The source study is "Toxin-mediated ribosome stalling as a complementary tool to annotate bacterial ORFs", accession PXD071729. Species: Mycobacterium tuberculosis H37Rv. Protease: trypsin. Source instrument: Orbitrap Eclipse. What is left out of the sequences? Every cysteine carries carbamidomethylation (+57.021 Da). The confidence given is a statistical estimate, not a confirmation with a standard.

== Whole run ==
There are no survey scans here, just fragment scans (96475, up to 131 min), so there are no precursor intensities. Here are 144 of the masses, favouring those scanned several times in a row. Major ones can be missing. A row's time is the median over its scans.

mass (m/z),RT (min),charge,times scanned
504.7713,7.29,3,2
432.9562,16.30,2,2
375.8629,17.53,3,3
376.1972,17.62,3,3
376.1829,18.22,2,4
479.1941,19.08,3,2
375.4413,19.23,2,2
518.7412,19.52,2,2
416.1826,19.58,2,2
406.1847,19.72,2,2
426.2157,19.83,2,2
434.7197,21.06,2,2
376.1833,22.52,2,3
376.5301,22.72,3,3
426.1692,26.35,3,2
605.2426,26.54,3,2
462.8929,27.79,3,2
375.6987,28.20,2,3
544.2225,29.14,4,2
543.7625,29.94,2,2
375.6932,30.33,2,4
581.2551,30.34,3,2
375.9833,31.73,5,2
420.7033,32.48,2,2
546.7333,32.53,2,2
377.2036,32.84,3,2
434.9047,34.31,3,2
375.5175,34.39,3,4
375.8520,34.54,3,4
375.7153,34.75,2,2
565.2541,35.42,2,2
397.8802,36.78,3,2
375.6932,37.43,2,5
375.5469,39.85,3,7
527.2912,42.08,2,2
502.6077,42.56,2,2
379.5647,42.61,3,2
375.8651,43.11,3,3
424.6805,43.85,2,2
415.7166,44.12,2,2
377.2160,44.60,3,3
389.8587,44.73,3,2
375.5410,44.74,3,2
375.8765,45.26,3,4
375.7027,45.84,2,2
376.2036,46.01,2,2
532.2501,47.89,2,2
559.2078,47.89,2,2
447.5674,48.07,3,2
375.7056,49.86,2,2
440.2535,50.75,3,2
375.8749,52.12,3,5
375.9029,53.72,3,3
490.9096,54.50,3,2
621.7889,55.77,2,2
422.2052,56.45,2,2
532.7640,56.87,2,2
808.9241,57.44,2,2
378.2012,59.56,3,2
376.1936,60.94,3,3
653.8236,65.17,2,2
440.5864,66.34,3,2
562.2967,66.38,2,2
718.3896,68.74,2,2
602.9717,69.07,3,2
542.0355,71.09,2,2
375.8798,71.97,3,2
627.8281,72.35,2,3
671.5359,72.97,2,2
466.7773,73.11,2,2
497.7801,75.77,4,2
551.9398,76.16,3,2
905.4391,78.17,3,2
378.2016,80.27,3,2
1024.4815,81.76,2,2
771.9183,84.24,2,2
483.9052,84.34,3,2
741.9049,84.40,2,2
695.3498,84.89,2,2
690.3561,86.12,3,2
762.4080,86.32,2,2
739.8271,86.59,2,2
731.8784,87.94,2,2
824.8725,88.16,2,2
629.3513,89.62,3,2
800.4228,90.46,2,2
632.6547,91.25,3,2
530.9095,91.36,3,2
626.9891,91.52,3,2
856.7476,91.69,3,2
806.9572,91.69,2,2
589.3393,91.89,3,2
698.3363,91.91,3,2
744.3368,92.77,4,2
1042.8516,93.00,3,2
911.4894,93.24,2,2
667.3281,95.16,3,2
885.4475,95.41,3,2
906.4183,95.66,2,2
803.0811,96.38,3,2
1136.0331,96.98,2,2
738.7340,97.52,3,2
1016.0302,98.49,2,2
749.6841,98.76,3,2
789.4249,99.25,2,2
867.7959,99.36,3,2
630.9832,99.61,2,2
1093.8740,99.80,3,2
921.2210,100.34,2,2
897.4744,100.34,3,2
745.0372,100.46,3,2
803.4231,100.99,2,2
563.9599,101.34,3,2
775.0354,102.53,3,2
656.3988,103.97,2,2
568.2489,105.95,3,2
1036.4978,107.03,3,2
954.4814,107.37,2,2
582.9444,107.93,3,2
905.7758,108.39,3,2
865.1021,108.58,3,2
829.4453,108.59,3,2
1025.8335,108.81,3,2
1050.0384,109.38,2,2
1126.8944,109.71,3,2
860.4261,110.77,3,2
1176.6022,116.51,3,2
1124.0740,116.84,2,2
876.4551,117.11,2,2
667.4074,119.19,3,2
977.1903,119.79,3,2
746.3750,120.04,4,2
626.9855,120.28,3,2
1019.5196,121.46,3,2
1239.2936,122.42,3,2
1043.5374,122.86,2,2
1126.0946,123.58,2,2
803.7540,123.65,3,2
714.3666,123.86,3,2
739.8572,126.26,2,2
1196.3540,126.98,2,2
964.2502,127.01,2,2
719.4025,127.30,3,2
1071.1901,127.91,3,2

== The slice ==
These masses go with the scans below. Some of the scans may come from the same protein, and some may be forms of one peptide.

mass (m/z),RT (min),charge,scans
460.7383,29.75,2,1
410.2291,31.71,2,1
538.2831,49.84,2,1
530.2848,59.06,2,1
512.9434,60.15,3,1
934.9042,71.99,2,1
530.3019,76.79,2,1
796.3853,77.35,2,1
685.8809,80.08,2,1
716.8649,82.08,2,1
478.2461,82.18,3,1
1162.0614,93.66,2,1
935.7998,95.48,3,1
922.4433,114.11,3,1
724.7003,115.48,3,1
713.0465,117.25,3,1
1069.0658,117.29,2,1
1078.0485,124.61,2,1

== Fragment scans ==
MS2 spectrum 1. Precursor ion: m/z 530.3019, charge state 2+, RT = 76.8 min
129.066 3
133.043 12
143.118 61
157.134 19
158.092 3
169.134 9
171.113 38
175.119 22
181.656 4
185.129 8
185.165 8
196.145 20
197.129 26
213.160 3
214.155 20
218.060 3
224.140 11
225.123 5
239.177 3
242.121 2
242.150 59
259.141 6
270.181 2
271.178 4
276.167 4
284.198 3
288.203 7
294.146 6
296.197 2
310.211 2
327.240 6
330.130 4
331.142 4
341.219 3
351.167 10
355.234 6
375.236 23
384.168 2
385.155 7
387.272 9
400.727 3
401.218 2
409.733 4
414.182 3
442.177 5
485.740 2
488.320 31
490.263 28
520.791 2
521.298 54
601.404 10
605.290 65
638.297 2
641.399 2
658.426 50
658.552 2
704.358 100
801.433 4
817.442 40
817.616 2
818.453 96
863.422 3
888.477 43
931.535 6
Candidate: QLCGLTVLR (99%)
Assigned peaks:
  175.119 y1+
  288.203 y2+
  387.272 y3+
  488.320 y4+
  601.404 y5+
  658.426 y6+
  818.453 y7+
  409.733 y7++
  931.535 y8+
  242.150 b2+
  158.092 y1-NH3+
  271.178 y2-NH3+
  641.399 y6-NH3+
  801.433 y7-NH3+
  400.727 y7-H2O++
  401.218 y7-NH3++
  224.140 b2-H2O+
  225.123 b2-NH3+
  384.168 b3-H2O+
  385.155 b3-NH3+
  442.177 b4-NH3+
  214.155 a2+
  521.298 p-H2O++
  185.165 internal VL-CO
  213.160 internal VL
  218.060 internal CG
  331.142 internal LCG
  133.043 imm C(cam)
Looks chimeric with: GLALVDDVTR, charge 2, m/z 529.80; its peaks: b2+ 171.113, y2+ 276.167, b4+ 355.234, y3+ 375.236, y4+ 490.263, y5+ 605.290, y6+ 704.358, y7+ 817.442, y8+ 888.477

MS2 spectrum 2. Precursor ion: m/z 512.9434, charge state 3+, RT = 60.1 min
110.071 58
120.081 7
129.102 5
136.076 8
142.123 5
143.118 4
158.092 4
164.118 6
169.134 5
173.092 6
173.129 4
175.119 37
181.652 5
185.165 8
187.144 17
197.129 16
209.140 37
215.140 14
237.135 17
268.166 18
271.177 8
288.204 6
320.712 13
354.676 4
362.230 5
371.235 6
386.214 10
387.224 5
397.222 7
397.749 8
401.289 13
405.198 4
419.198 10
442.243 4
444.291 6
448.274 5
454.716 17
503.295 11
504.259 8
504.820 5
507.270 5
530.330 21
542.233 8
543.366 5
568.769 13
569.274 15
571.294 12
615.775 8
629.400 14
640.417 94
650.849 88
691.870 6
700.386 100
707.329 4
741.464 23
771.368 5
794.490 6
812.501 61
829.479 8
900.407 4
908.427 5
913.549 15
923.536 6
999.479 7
Candidate: HVGREEEAVELLR (99%)
Assigned peaks:
  175.119 y1+
  288.204 y2+
  401.289 y3+
  530.330 y4+
  629.400 y5+
  829.479 y7+
  650.849 y11++
  700.386 y12++
  237.135 b2+
  354.676 b6++
  419.198 b7++
  908.427 b8+
  454.716 b8++
  568.769 b10++
  158.092 y1-NH3+
  271.177 y2-NH3+
  691.870 y12-NH3++
  209.140 a2+
  507.270 p-NH3+++
  442.243 internal VGRE
  110.071 imm H
  569.274 b10++ isotope
Looks chimeric with: LTATPVAVVR, charge 2, m/z 513.82; its peaks: b2+ 215.140, b4+ 387.224, y5+ 543.366, y6+ 640.417, y7+ 741.464, y8+ 812.501, y9+ 913.549

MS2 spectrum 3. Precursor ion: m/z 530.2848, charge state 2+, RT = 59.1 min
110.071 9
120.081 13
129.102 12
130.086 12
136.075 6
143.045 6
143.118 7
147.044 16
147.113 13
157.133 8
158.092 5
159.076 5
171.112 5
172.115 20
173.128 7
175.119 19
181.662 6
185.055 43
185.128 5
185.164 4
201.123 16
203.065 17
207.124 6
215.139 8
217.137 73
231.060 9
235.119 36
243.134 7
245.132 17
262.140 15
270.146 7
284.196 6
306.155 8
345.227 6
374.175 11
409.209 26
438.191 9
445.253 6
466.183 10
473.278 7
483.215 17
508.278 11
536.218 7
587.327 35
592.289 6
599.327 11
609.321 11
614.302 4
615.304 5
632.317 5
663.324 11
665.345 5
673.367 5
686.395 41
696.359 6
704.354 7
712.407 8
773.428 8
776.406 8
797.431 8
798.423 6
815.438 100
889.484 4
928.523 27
Candidate: MLEVNQGLR (99%)
Assigned peaks:
  175.119 y1+
  345.227 y3+
  587.327 y5+
  686.395 y6+
  815.438 y7+
  928.523 y8+
  245.132 b2+
  374.175 b3+
  158.092 y1-NH3+
  797.431 y7-H2O+
  217.137 a2+
  143.118 internal GL-CO
  171.112 internal GL
  215.139 internal LE-CO
  243.134 internal LE

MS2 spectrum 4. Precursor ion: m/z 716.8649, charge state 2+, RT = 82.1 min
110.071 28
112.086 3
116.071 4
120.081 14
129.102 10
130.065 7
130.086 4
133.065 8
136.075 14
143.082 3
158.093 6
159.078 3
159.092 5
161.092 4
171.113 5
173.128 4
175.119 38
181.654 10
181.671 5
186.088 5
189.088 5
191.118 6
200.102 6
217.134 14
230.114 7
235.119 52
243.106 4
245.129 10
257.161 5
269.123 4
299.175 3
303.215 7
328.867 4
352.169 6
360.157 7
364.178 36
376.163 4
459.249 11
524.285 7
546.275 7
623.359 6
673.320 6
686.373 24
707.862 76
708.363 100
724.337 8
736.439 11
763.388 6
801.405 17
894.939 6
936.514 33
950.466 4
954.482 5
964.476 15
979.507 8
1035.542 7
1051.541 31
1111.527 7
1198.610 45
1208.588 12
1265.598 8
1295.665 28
Candidate: HPFDAELVSYVR (99%)
Assigned peaks:
  175.119 y1+
  524.285 y4+
  623.359 y5+
  736.439 y6+
  936.514 y8+
  1051.541 y9+
  1198.610 y10+
  1295.665 y11+
  235.119 b2+
  158.093 y1-NH3+
  257.161 y2-NH3+
  364.178 b3-H2O+
  707.862 p-H2O++
  217.134 internal PF-CO
  245.129 internal PF
  360.157 internal PFD
  673.320 internal PFDAEL
  110.071 imm H
  112.086 imm R-NH3
  120.081 imm F
  136.075 imm Y
  708.363 p-H2O++ isotope

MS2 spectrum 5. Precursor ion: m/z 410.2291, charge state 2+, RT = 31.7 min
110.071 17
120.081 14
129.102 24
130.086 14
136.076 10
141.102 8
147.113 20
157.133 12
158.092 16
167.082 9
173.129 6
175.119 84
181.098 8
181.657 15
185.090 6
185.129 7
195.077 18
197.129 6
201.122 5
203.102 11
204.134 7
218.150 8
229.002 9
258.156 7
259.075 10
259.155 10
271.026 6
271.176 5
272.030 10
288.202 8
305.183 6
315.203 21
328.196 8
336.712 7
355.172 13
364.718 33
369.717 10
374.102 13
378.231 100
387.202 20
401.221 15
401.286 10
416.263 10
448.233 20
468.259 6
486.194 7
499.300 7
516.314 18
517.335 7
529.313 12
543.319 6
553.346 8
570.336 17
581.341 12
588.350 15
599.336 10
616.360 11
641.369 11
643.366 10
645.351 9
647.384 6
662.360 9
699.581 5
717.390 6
Candidate: KAATMAAR (20%); or RTGKDGGK with an M+1 precursor (5%)
Assigned peaks under the best match:
  175.119 y1+
  448.233 y4+
  271.176 b3+
  645.351 b7+
  158.092 y1-NH3+
  401.221 p-H2O++

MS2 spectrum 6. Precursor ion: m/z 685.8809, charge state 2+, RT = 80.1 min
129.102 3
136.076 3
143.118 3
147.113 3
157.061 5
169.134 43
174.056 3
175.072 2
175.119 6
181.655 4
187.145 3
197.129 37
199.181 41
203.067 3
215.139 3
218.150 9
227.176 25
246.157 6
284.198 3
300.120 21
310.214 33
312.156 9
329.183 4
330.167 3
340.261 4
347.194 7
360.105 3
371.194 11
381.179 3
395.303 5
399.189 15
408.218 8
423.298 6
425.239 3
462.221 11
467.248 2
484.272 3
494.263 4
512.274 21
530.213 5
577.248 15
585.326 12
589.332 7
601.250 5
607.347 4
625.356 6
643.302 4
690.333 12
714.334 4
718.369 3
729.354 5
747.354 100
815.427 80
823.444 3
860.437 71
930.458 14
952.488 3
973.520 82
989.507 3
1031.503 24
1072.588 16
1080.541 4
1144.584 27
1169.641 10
Candidate: LILTDPETIEAR (99%)
Assigned peaks:
  175.119 y1+
  246.157 y2+
  589.332 y5+
  718.369 y6+
  815.427 y7+
  408.218 y7++
  930.458 y8+
  1031.503 y9+
  1144.584 y10+
  227.176 b2+
  340.261 b3+
  423.298 b4-H2O+
  199.181 a2+
  312.156 internal LTD-H2O
  330.167 internal LTD

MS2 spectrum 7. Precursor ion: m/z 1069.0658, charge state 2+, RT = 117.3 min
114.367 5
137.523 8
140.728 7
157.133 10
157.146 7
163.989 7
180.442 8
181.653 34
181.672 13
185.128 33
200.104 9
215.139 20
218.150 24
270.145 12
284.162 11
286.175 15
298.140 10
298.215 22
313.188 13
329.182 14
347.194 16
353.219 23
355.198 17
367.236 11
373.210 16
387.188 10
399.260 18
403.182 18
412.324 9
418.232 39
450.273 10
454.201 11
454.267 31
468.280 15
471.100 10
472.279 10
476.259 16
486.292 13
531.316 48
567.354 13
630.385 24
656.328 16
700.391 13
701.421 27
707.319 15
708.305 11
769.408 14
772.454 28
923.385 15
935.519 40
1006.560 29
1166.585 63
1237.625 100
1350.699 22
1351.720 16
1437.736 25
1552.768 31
Candidate: LAITSVDSLACAYAAVLAEAK (99%)
Assigned peaks:
  218.150 y2+
  347.194 y3+
  418.232 y4+
  531.316 y5+
  630.385 y6+
  701.421 y7+
  772.454 y8+
  935.519 y9+
  1006.560 y10+
  1166.585 y11+
  1237.625 y12+
  1350.699 y13+
  1437.736 y14+
  1552.768 y15+
  185.128 b2+
  298.215 b3+
  399.260 b4+
  486.292 b5+
  700.391 b7+
  329.182 y3-H2O+
  468.280 b5-H2O+
  567.354 b6-H2O+
  769.408 b8-H2O+
  157.133 a2+
  215.139 internal IT
  286.175 internal AIT
  373.210 internal AITS
  387.188 internal DSLA
  403.182 internal TSVD

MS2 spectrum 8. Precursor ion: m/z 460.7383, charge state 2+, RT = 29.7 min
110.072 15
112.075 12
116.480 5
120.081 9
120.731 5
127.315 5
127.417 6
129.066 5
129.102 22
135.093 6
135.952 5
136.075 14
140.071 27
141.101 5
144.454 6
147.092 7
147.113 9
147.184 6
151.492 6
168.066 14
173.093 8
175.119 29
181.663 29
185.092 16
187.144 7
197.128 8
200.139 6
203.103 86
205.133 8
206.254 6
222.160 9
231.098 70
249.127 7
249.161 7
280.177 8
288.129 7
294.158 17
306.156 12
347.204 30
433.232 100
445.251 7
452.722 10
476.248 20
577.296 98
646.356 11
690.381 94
Candidate: TEITEATR (99%)
Assigned peaks:
  175.119 y1+
  347.204 y3+
  476.248 y4+
  577.296 y5+
  690.381 y6+
  231.098 b2+
  203.103 a2+
  173.093 internal AT

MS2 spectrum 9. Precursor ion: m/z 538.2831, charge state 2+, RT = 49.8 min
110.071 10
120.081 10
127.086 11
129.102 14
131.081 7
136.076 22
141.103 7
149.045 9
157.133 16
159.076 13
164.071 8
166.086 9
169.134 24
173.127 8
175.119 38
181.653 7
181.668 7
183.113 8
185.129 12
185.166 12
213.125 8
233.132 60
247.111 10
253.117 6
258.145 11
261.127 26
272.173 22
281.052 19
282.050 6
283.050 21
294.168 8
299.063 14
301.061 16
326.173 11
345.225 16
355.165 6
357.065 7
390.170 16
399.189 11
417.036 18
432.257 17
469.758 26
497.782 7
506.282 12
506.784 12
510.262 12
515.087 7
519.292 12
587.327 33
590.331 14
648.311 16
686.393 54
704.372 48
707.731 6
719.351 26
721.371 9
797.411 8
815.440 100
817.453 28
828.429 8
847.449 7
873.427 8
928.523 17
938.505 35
Compared with scan 3, the neutral mass is about 16.00 Da heavier. Recurring here: scan 3's y1+, y3+, y5+, y6+, y7+ and y8+. Moved by the same mass: scan 3's b2+ to 261.127, b3+ to 390.170.
Candidate: M(+15.99)LEVNQGLR (99%)
Assigned peaks:
  175.119 y1+
  345.225 y3+
  587.327 y5+
  294.168 y5++
  686.393 y6+
  815.440 y7+
  928.523 y8+
  261.127 b2+
  390.170 b3+
  326.173 b3-CH4SO+
  233.132 a2+
  506.282 p-CH4SO++
  506.784 p-CH4SO++ isotope
Looks chimeric with: SAVLNASSVAR, charge 2, m/z 537.80; its peaks: b2+ 159.076, b3+ 258.145, y4+ 432.257, y5+ 519.292, y6+ 590.331, y7+ 704.372, y8+ 817.453

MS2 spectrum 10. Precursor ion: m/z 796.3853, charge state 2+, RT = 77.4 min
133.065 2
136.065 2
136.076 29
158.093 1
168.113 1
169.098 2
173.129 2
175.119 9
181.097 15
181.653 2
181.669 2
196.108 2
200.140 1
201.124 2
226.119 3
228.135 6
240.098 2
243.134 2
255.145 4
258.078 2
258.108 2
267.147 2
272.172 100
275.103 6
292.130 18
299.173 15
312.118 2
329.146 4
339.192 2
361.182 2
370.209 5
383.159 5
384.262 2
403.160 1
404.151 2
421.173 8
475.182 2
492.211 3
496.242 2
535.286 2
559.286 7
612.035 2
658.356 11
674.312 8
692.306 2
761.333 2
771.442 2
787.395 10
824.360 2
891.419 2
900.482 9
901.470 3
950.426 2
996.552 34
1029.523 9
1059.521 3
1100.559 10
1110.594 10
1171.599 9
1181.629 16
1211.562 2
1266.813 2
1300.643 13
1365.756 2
Candidate: YQEAAELLDATDPR (99%)
Assigned peaks:
  175.119 y1+
  272.172 y2+
  559.286 y5+
  674.312 y6+
  787.395 y7+
  900.482 y8+
  1029.523 y9+
  1100.559 y10+
  1171.599 y11+
  1300.643 y12+
  292.130 b2+
  421.173 b3+
  492.211 b4+
  158.093 y1-NH3+
  255.145 y2-NH3+
  275.103 b2-NH3+
  403.160 b3-H2O+
  404.151 b3-NH3+
  475.182 b4-NH3+
  240.098 internal QE-H2O
  243.134 internal EL
  258.108 internal QE
  329.146 internal QEA
  136.076 imm Y

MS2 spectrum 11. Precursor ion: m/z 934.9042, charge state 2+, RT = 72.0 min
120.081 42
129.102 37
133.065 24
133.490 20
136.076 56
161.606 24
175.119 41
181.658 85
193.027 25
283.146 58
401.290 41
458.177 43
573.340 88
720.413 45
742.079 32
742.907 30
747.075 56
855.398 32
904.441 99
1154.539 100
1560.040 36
Candidate: FYM(+15.99)EQSYSEDGDLIR (90%)
Assigned peaks:
  175.119 y1+
  401.290 y3+
  573.340 y5+
  904.441 y8+
  1154.539 y10+
  458.177 b3+
  283.146 a2+
  120.081 imm F
  136.076 imm Y

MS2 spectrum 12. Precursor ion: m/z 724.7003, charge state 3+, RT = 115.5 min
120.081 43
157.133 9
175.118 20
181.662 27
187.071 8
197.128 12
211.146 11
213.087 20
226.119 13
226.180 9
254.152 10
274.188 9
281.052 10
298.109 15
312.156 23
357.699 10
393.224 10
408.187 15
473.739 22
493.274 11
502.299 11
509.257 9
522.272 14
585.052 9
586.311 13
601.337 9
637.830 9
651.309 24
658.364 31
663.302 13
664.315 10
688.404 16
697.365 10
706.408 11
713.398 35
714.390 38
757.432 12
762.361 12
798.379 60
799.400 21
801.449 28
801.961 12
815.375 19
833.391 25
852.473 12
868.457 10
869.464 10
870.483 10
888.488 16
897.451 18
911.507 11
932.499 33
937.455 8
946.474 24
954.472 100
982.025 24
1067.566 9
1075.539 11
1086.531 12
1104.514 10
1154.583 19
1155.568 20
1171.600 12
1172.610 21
Candidate: AAGAAM(+15.99)ATTALASLGVFEEAFR with an M+1 precursor (99%)
Assigned peaks:
  175.118 y1+
  393.224 y3+
  522.272 y4+
  651.309 y5+
  798.379 y6+
  897.451 y7+
  954.472 y8+
  1067.566 y9+
  1154.583 y10+
  833.391 b10+
  946.474 b11+
  1104.514 b13+
  937.455 y8-NH3+
  815.375 b10-H2O+
  1086.531 b13-H2O+
  120.081 imm F

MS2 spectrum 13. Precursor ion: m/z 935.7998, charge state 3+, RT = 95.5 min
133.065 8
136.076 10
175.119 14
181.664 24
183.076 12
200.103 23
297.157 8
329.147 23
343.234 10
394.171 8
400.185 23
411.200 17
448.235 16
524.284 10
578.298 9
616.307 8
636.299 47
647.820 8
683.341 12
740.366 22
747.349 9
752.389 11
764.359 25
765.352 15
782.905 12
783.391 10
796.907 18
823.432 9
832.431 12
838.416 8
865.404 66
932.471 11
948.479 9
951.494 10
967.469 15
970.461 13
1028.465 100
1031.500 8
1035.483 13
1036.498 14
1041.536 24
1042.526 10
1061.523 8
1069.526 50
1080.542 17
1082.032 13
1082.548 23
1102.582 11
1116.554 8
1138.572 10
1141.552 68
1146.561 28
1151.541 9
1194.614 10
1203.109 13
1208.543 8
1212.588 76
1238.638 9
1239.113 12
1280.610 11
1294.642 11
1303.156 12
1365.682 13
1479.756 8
Candidate: AQEAIEGDRVPGAANIALYTQGMCLR with an M+1 precursor (99%)
Assigned peaks:
  175.119 y1+
  448.235 y3+
  636.299 y5+
  764.359 y6+
  865.404 y7+
  1028.465 y8+
  1141.552 y9+
  1212.588 y10+
  1082.032 y20++
  1146.561 y21++
  1203.109 y22++
  1238.638 y23++
  1303.156 y24++
  200.103 b2+
  329.147 b3+
  400.185 b4+
  970.461 b9+
  1069.526 b10+
  1294.642 b13+
  647.820 b13++
  1365.682 b14+
  683.341 b14++
  740.366 b15++
  796.907 b16++
  832.431 b17++
  1194.614 y22-NH3++
  183.076 b2-NH3+
  823.432 b17-H2O++
  1041.536 a10+
  297.157 internal PGAA
  411.200 internal PGAAN
  524.284 internal PGAANI
  136.076 imm Y

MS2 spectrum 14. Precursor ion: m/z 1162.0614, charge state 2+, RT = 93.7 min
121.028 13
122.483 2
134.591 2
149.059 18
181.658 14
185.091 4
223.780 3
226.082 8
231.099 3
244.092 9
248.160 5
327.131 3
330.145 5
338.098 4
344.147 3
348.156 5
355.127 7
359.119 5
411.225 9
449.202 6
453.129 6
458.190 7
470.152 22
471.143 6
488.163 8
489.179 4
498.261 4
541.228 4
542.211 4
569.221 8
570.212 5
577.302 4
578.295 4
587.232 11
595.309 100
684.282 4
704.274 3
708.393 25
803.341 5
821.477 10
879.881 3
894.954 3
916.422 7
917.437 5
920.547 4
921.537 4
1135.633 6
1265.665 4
Candidate: ENEDVITEEESQVLLPSYTK (99%)
Assigned peaks:
  248.160 y2+
  411.225 y3+
  498.261 y4+
  595.309 y5+
  708.393 y6+
  821.477 y7+
  920.547 y8+
  1135.633 y10+
  244.092 b2+
  488.163 b4+
  587.232 b5+
  577.302 y5-H2O+
  226.082 b2-H2O+
  355.127 b3-H2O+
  470.152 b4-H2O+
  569.221 b5-H2O+
  185.091 internal PS
  231.099 internal TE
  330.145 internal PSY-H2O
  344.147 internal EDV
  348.156 internal PSY
  359.119 internal NED
  449.202 internal PSYT
  458.190 internal NEDV

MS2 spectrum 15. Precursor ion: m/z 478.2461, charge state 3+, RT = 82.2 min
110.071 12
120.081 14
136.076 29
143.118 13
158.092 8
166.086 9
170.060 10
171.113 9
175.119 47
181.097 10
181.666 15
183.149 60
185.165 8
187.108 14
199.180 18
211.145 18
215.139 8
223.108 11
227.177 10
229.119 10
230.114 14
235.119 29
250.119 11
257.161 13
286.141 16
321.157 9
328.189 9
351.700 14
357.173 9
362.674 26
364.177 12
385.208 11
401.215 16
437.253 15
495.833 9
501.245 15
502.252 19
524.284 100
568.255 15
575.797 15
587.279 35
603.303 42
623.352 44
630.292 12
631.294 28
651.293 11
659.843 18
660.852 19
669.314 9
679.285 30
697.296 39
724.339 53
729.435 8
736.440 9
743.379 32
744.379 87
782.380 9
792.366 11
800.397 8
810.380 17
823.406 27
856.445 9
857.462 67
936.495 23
The same neutral mass as scan 4, in a different charge state and at about the same time. The peaks in common include scan 4's b2+, y1+, y4+, y5+ and y6+.
Candidate: HPFDAELVSYVR (99%)
Assigned peaks:
  175.119 y1+
  437.253 y3+
  524.284 y4+
  623.352 y5+
  736.440 y6+
  235.119 b2+
  568.255 b5+
  697.296 b6+
  810.380 b7+
  158.092 y1-NH3+
  257.161 y2-NH3+
  364.177 b3-H2O+
  679.285 b6-H2O+
  792.366 b7-H2O+
  110.071 imm H
  120.081 imm F
  136.076 imm Y
Looks chimeric with: LGLDVLVHGEPER, charge 3, m/z 478.60; its peaks: b2+ 171.113, y3+ 401.215, y5+ 587.279, y6+ 724.339, y7+ 823.406, y8+ 936.495

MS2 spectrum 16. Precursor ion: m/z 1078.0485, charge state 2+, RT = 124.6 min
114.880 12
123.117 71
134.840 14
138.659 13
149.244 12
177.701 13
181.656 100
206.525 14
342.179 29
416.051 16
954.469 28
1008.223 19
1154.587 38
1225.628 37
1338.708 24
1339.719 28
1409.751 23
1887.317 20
Candidate: AAGAAMATTALASLGVFEEAFR (90%)
Assigned peaks:
  954.469 y8+
  1154.587 y10+
  1225.628 y11+
  1338.708 y12+
  1409.751 y13+
  342.179 b5+
  1339.719 b16-H2O+

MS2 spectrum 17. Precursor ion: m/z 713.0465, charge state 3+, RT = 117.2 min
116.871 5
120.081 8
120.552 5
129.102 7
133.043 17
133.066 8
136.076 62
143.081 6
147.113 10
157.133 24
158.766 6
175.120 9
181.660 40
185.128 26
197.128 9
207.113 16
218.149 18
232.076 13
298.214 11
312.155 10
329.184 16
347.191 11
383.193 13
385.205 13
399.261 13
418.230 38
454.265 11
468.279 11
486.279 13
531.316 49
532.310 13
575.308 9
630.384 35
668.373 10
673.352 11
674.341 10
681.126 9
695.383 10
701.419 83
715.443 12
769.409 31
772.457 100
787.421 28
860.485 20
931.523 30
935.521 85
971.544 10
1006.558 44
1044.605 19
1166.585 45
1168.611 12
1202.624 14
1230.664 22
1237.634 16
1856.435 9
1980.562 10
Same neutral mass as scan 7, at another charge and at about the same time. Shared peaks include that scan's y5+, y6+, y7+, y8+, y9+, y10+, y11+ and y12+.
Candidate: LAITSVDSLACAYAAVLAEAK (99%)
Assigned peaks:
  147.113 y1+
  218.149 y2+
  347.191 y3+
  418.230 y4+
  531.316 y5+
  630.384 y6+
  701.419 y7+
  772.457 y8+
  935.521 y9+
  1006.558 y10+
  1166.585 y11+
  1237.634 y12+
  185.128 b2+
  298.214 b3+
  399.261 b4+
  787.421 b8+
  971.544 b10+
  1202.624 b12+
  129.102 y1-H2O+
  329.184 y3-H2O+
  468.279 b5-H2O+
  769.409 b8-H2O+
  157.133 a2+
  143.081 internal AA
  232.076 internal AC
  133.043 imm C(cam)
  136.076 imm Y

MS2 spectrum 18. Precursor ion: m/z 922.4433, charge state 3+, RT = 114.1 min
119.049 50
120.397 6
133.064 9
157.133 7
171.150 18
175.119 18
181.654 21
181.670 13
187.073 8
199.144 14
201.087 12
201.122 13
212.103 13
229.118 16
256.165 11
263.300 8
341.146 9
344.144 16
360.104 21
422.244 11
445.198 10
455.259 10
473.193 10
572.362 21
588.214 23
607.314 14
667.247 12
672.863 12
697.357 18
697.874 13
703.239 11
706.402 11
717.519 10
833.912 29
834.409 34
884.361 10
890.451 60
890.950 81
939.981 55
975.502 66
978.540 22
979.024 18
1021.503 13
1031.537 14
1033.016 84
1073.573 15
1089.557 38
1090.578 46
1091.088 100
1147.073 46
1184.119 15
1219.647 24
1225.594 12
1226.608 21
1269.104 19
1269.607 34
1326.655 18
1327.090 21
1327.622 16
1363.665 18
Candidate: LDDEDLDAVLASDLTEFSEDQLRR (99%)
Assigned peaks:
  175.119 y1+
  572.362 y4+
  697.357 y11++
  833.912 y14++
  890.451 y15++
  939.981 y16++
  975.502 y17++
  1033.016 y18++
  1089.557 y19++
  1147.073 y20++
  1269.104 y22++
  229.118 b2+
  344.144 b3+
  473.193 b4+
  588.214 b5+
  201.122 a2+
  360.104 internal DDE
  834.409 y14++ isotope
  890.950 y15++ isotope
  1269.607 y22++ isotope

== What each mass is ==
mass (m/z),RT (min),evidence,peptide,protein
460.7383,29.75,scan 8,TEITEATR,uppS
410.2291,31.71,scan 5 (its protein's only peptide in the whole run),KAATMAAR (only a guess),"Probable PhiRv1 phage protein (L0T9U5), if the peptide is right (rests on one peptide)"
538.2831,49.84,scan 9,M(+15.99)LEVNQGLR,eccA5
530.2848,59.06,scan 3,MLEVNQGLR,eccA5
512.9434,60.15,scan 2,HVGREEEAVELLR,eccA5
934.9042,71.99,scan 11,FYM(+15.99)EQSYSEDGDLIR,eccA5
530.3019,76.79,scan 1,QLCGLTVLR,eccA5
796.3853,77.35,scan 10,YQEAAELLDATDPR,eccA5
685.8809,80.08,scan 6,LILTDPETIEAR,eccA5
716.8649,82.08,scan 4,HPFDAELVSYVR,eccA5
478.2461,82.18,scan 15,HPFDAELVSYVR,eccA5
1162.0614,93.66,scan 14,ENEDVITEEESQVLLPSYTK,eccA5
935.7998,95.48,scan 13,AQEAIEGDRVPGAANIALYTQGMCLR with an M+1 precursor,eccA5
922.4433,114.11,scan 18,LDDEDLDAVLASDLTEFSEDQLRR,eccA5
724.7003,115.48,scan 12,AAGAAM(+15.99)ATTALASLGVFEEAFR with an M+1 precursor,eccA5
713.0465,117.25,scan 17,LAITSVDSLACAYAAVLAEAK,eccA5
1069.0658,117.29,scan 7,LAITSVDSLACAYAAVLAEAK,eccA5
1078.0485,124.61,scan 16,AAGAAMATTALASLGVFEEAFR,eccA5

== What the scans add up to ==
- Scans 1, 2, 3, 4, 6, 7, 9, 10, 11, 12, 13, 14, 15, 16, 17 and 18: 12 peptides of ESX-5 secretion system protein EccA5 (eccA5, P9WPI1). These scans cover residues 106-126, 128-153, 183-204, 206-244, 267-278, 373-381, 469-477, 504-538 and 564-587 of its 610 residues.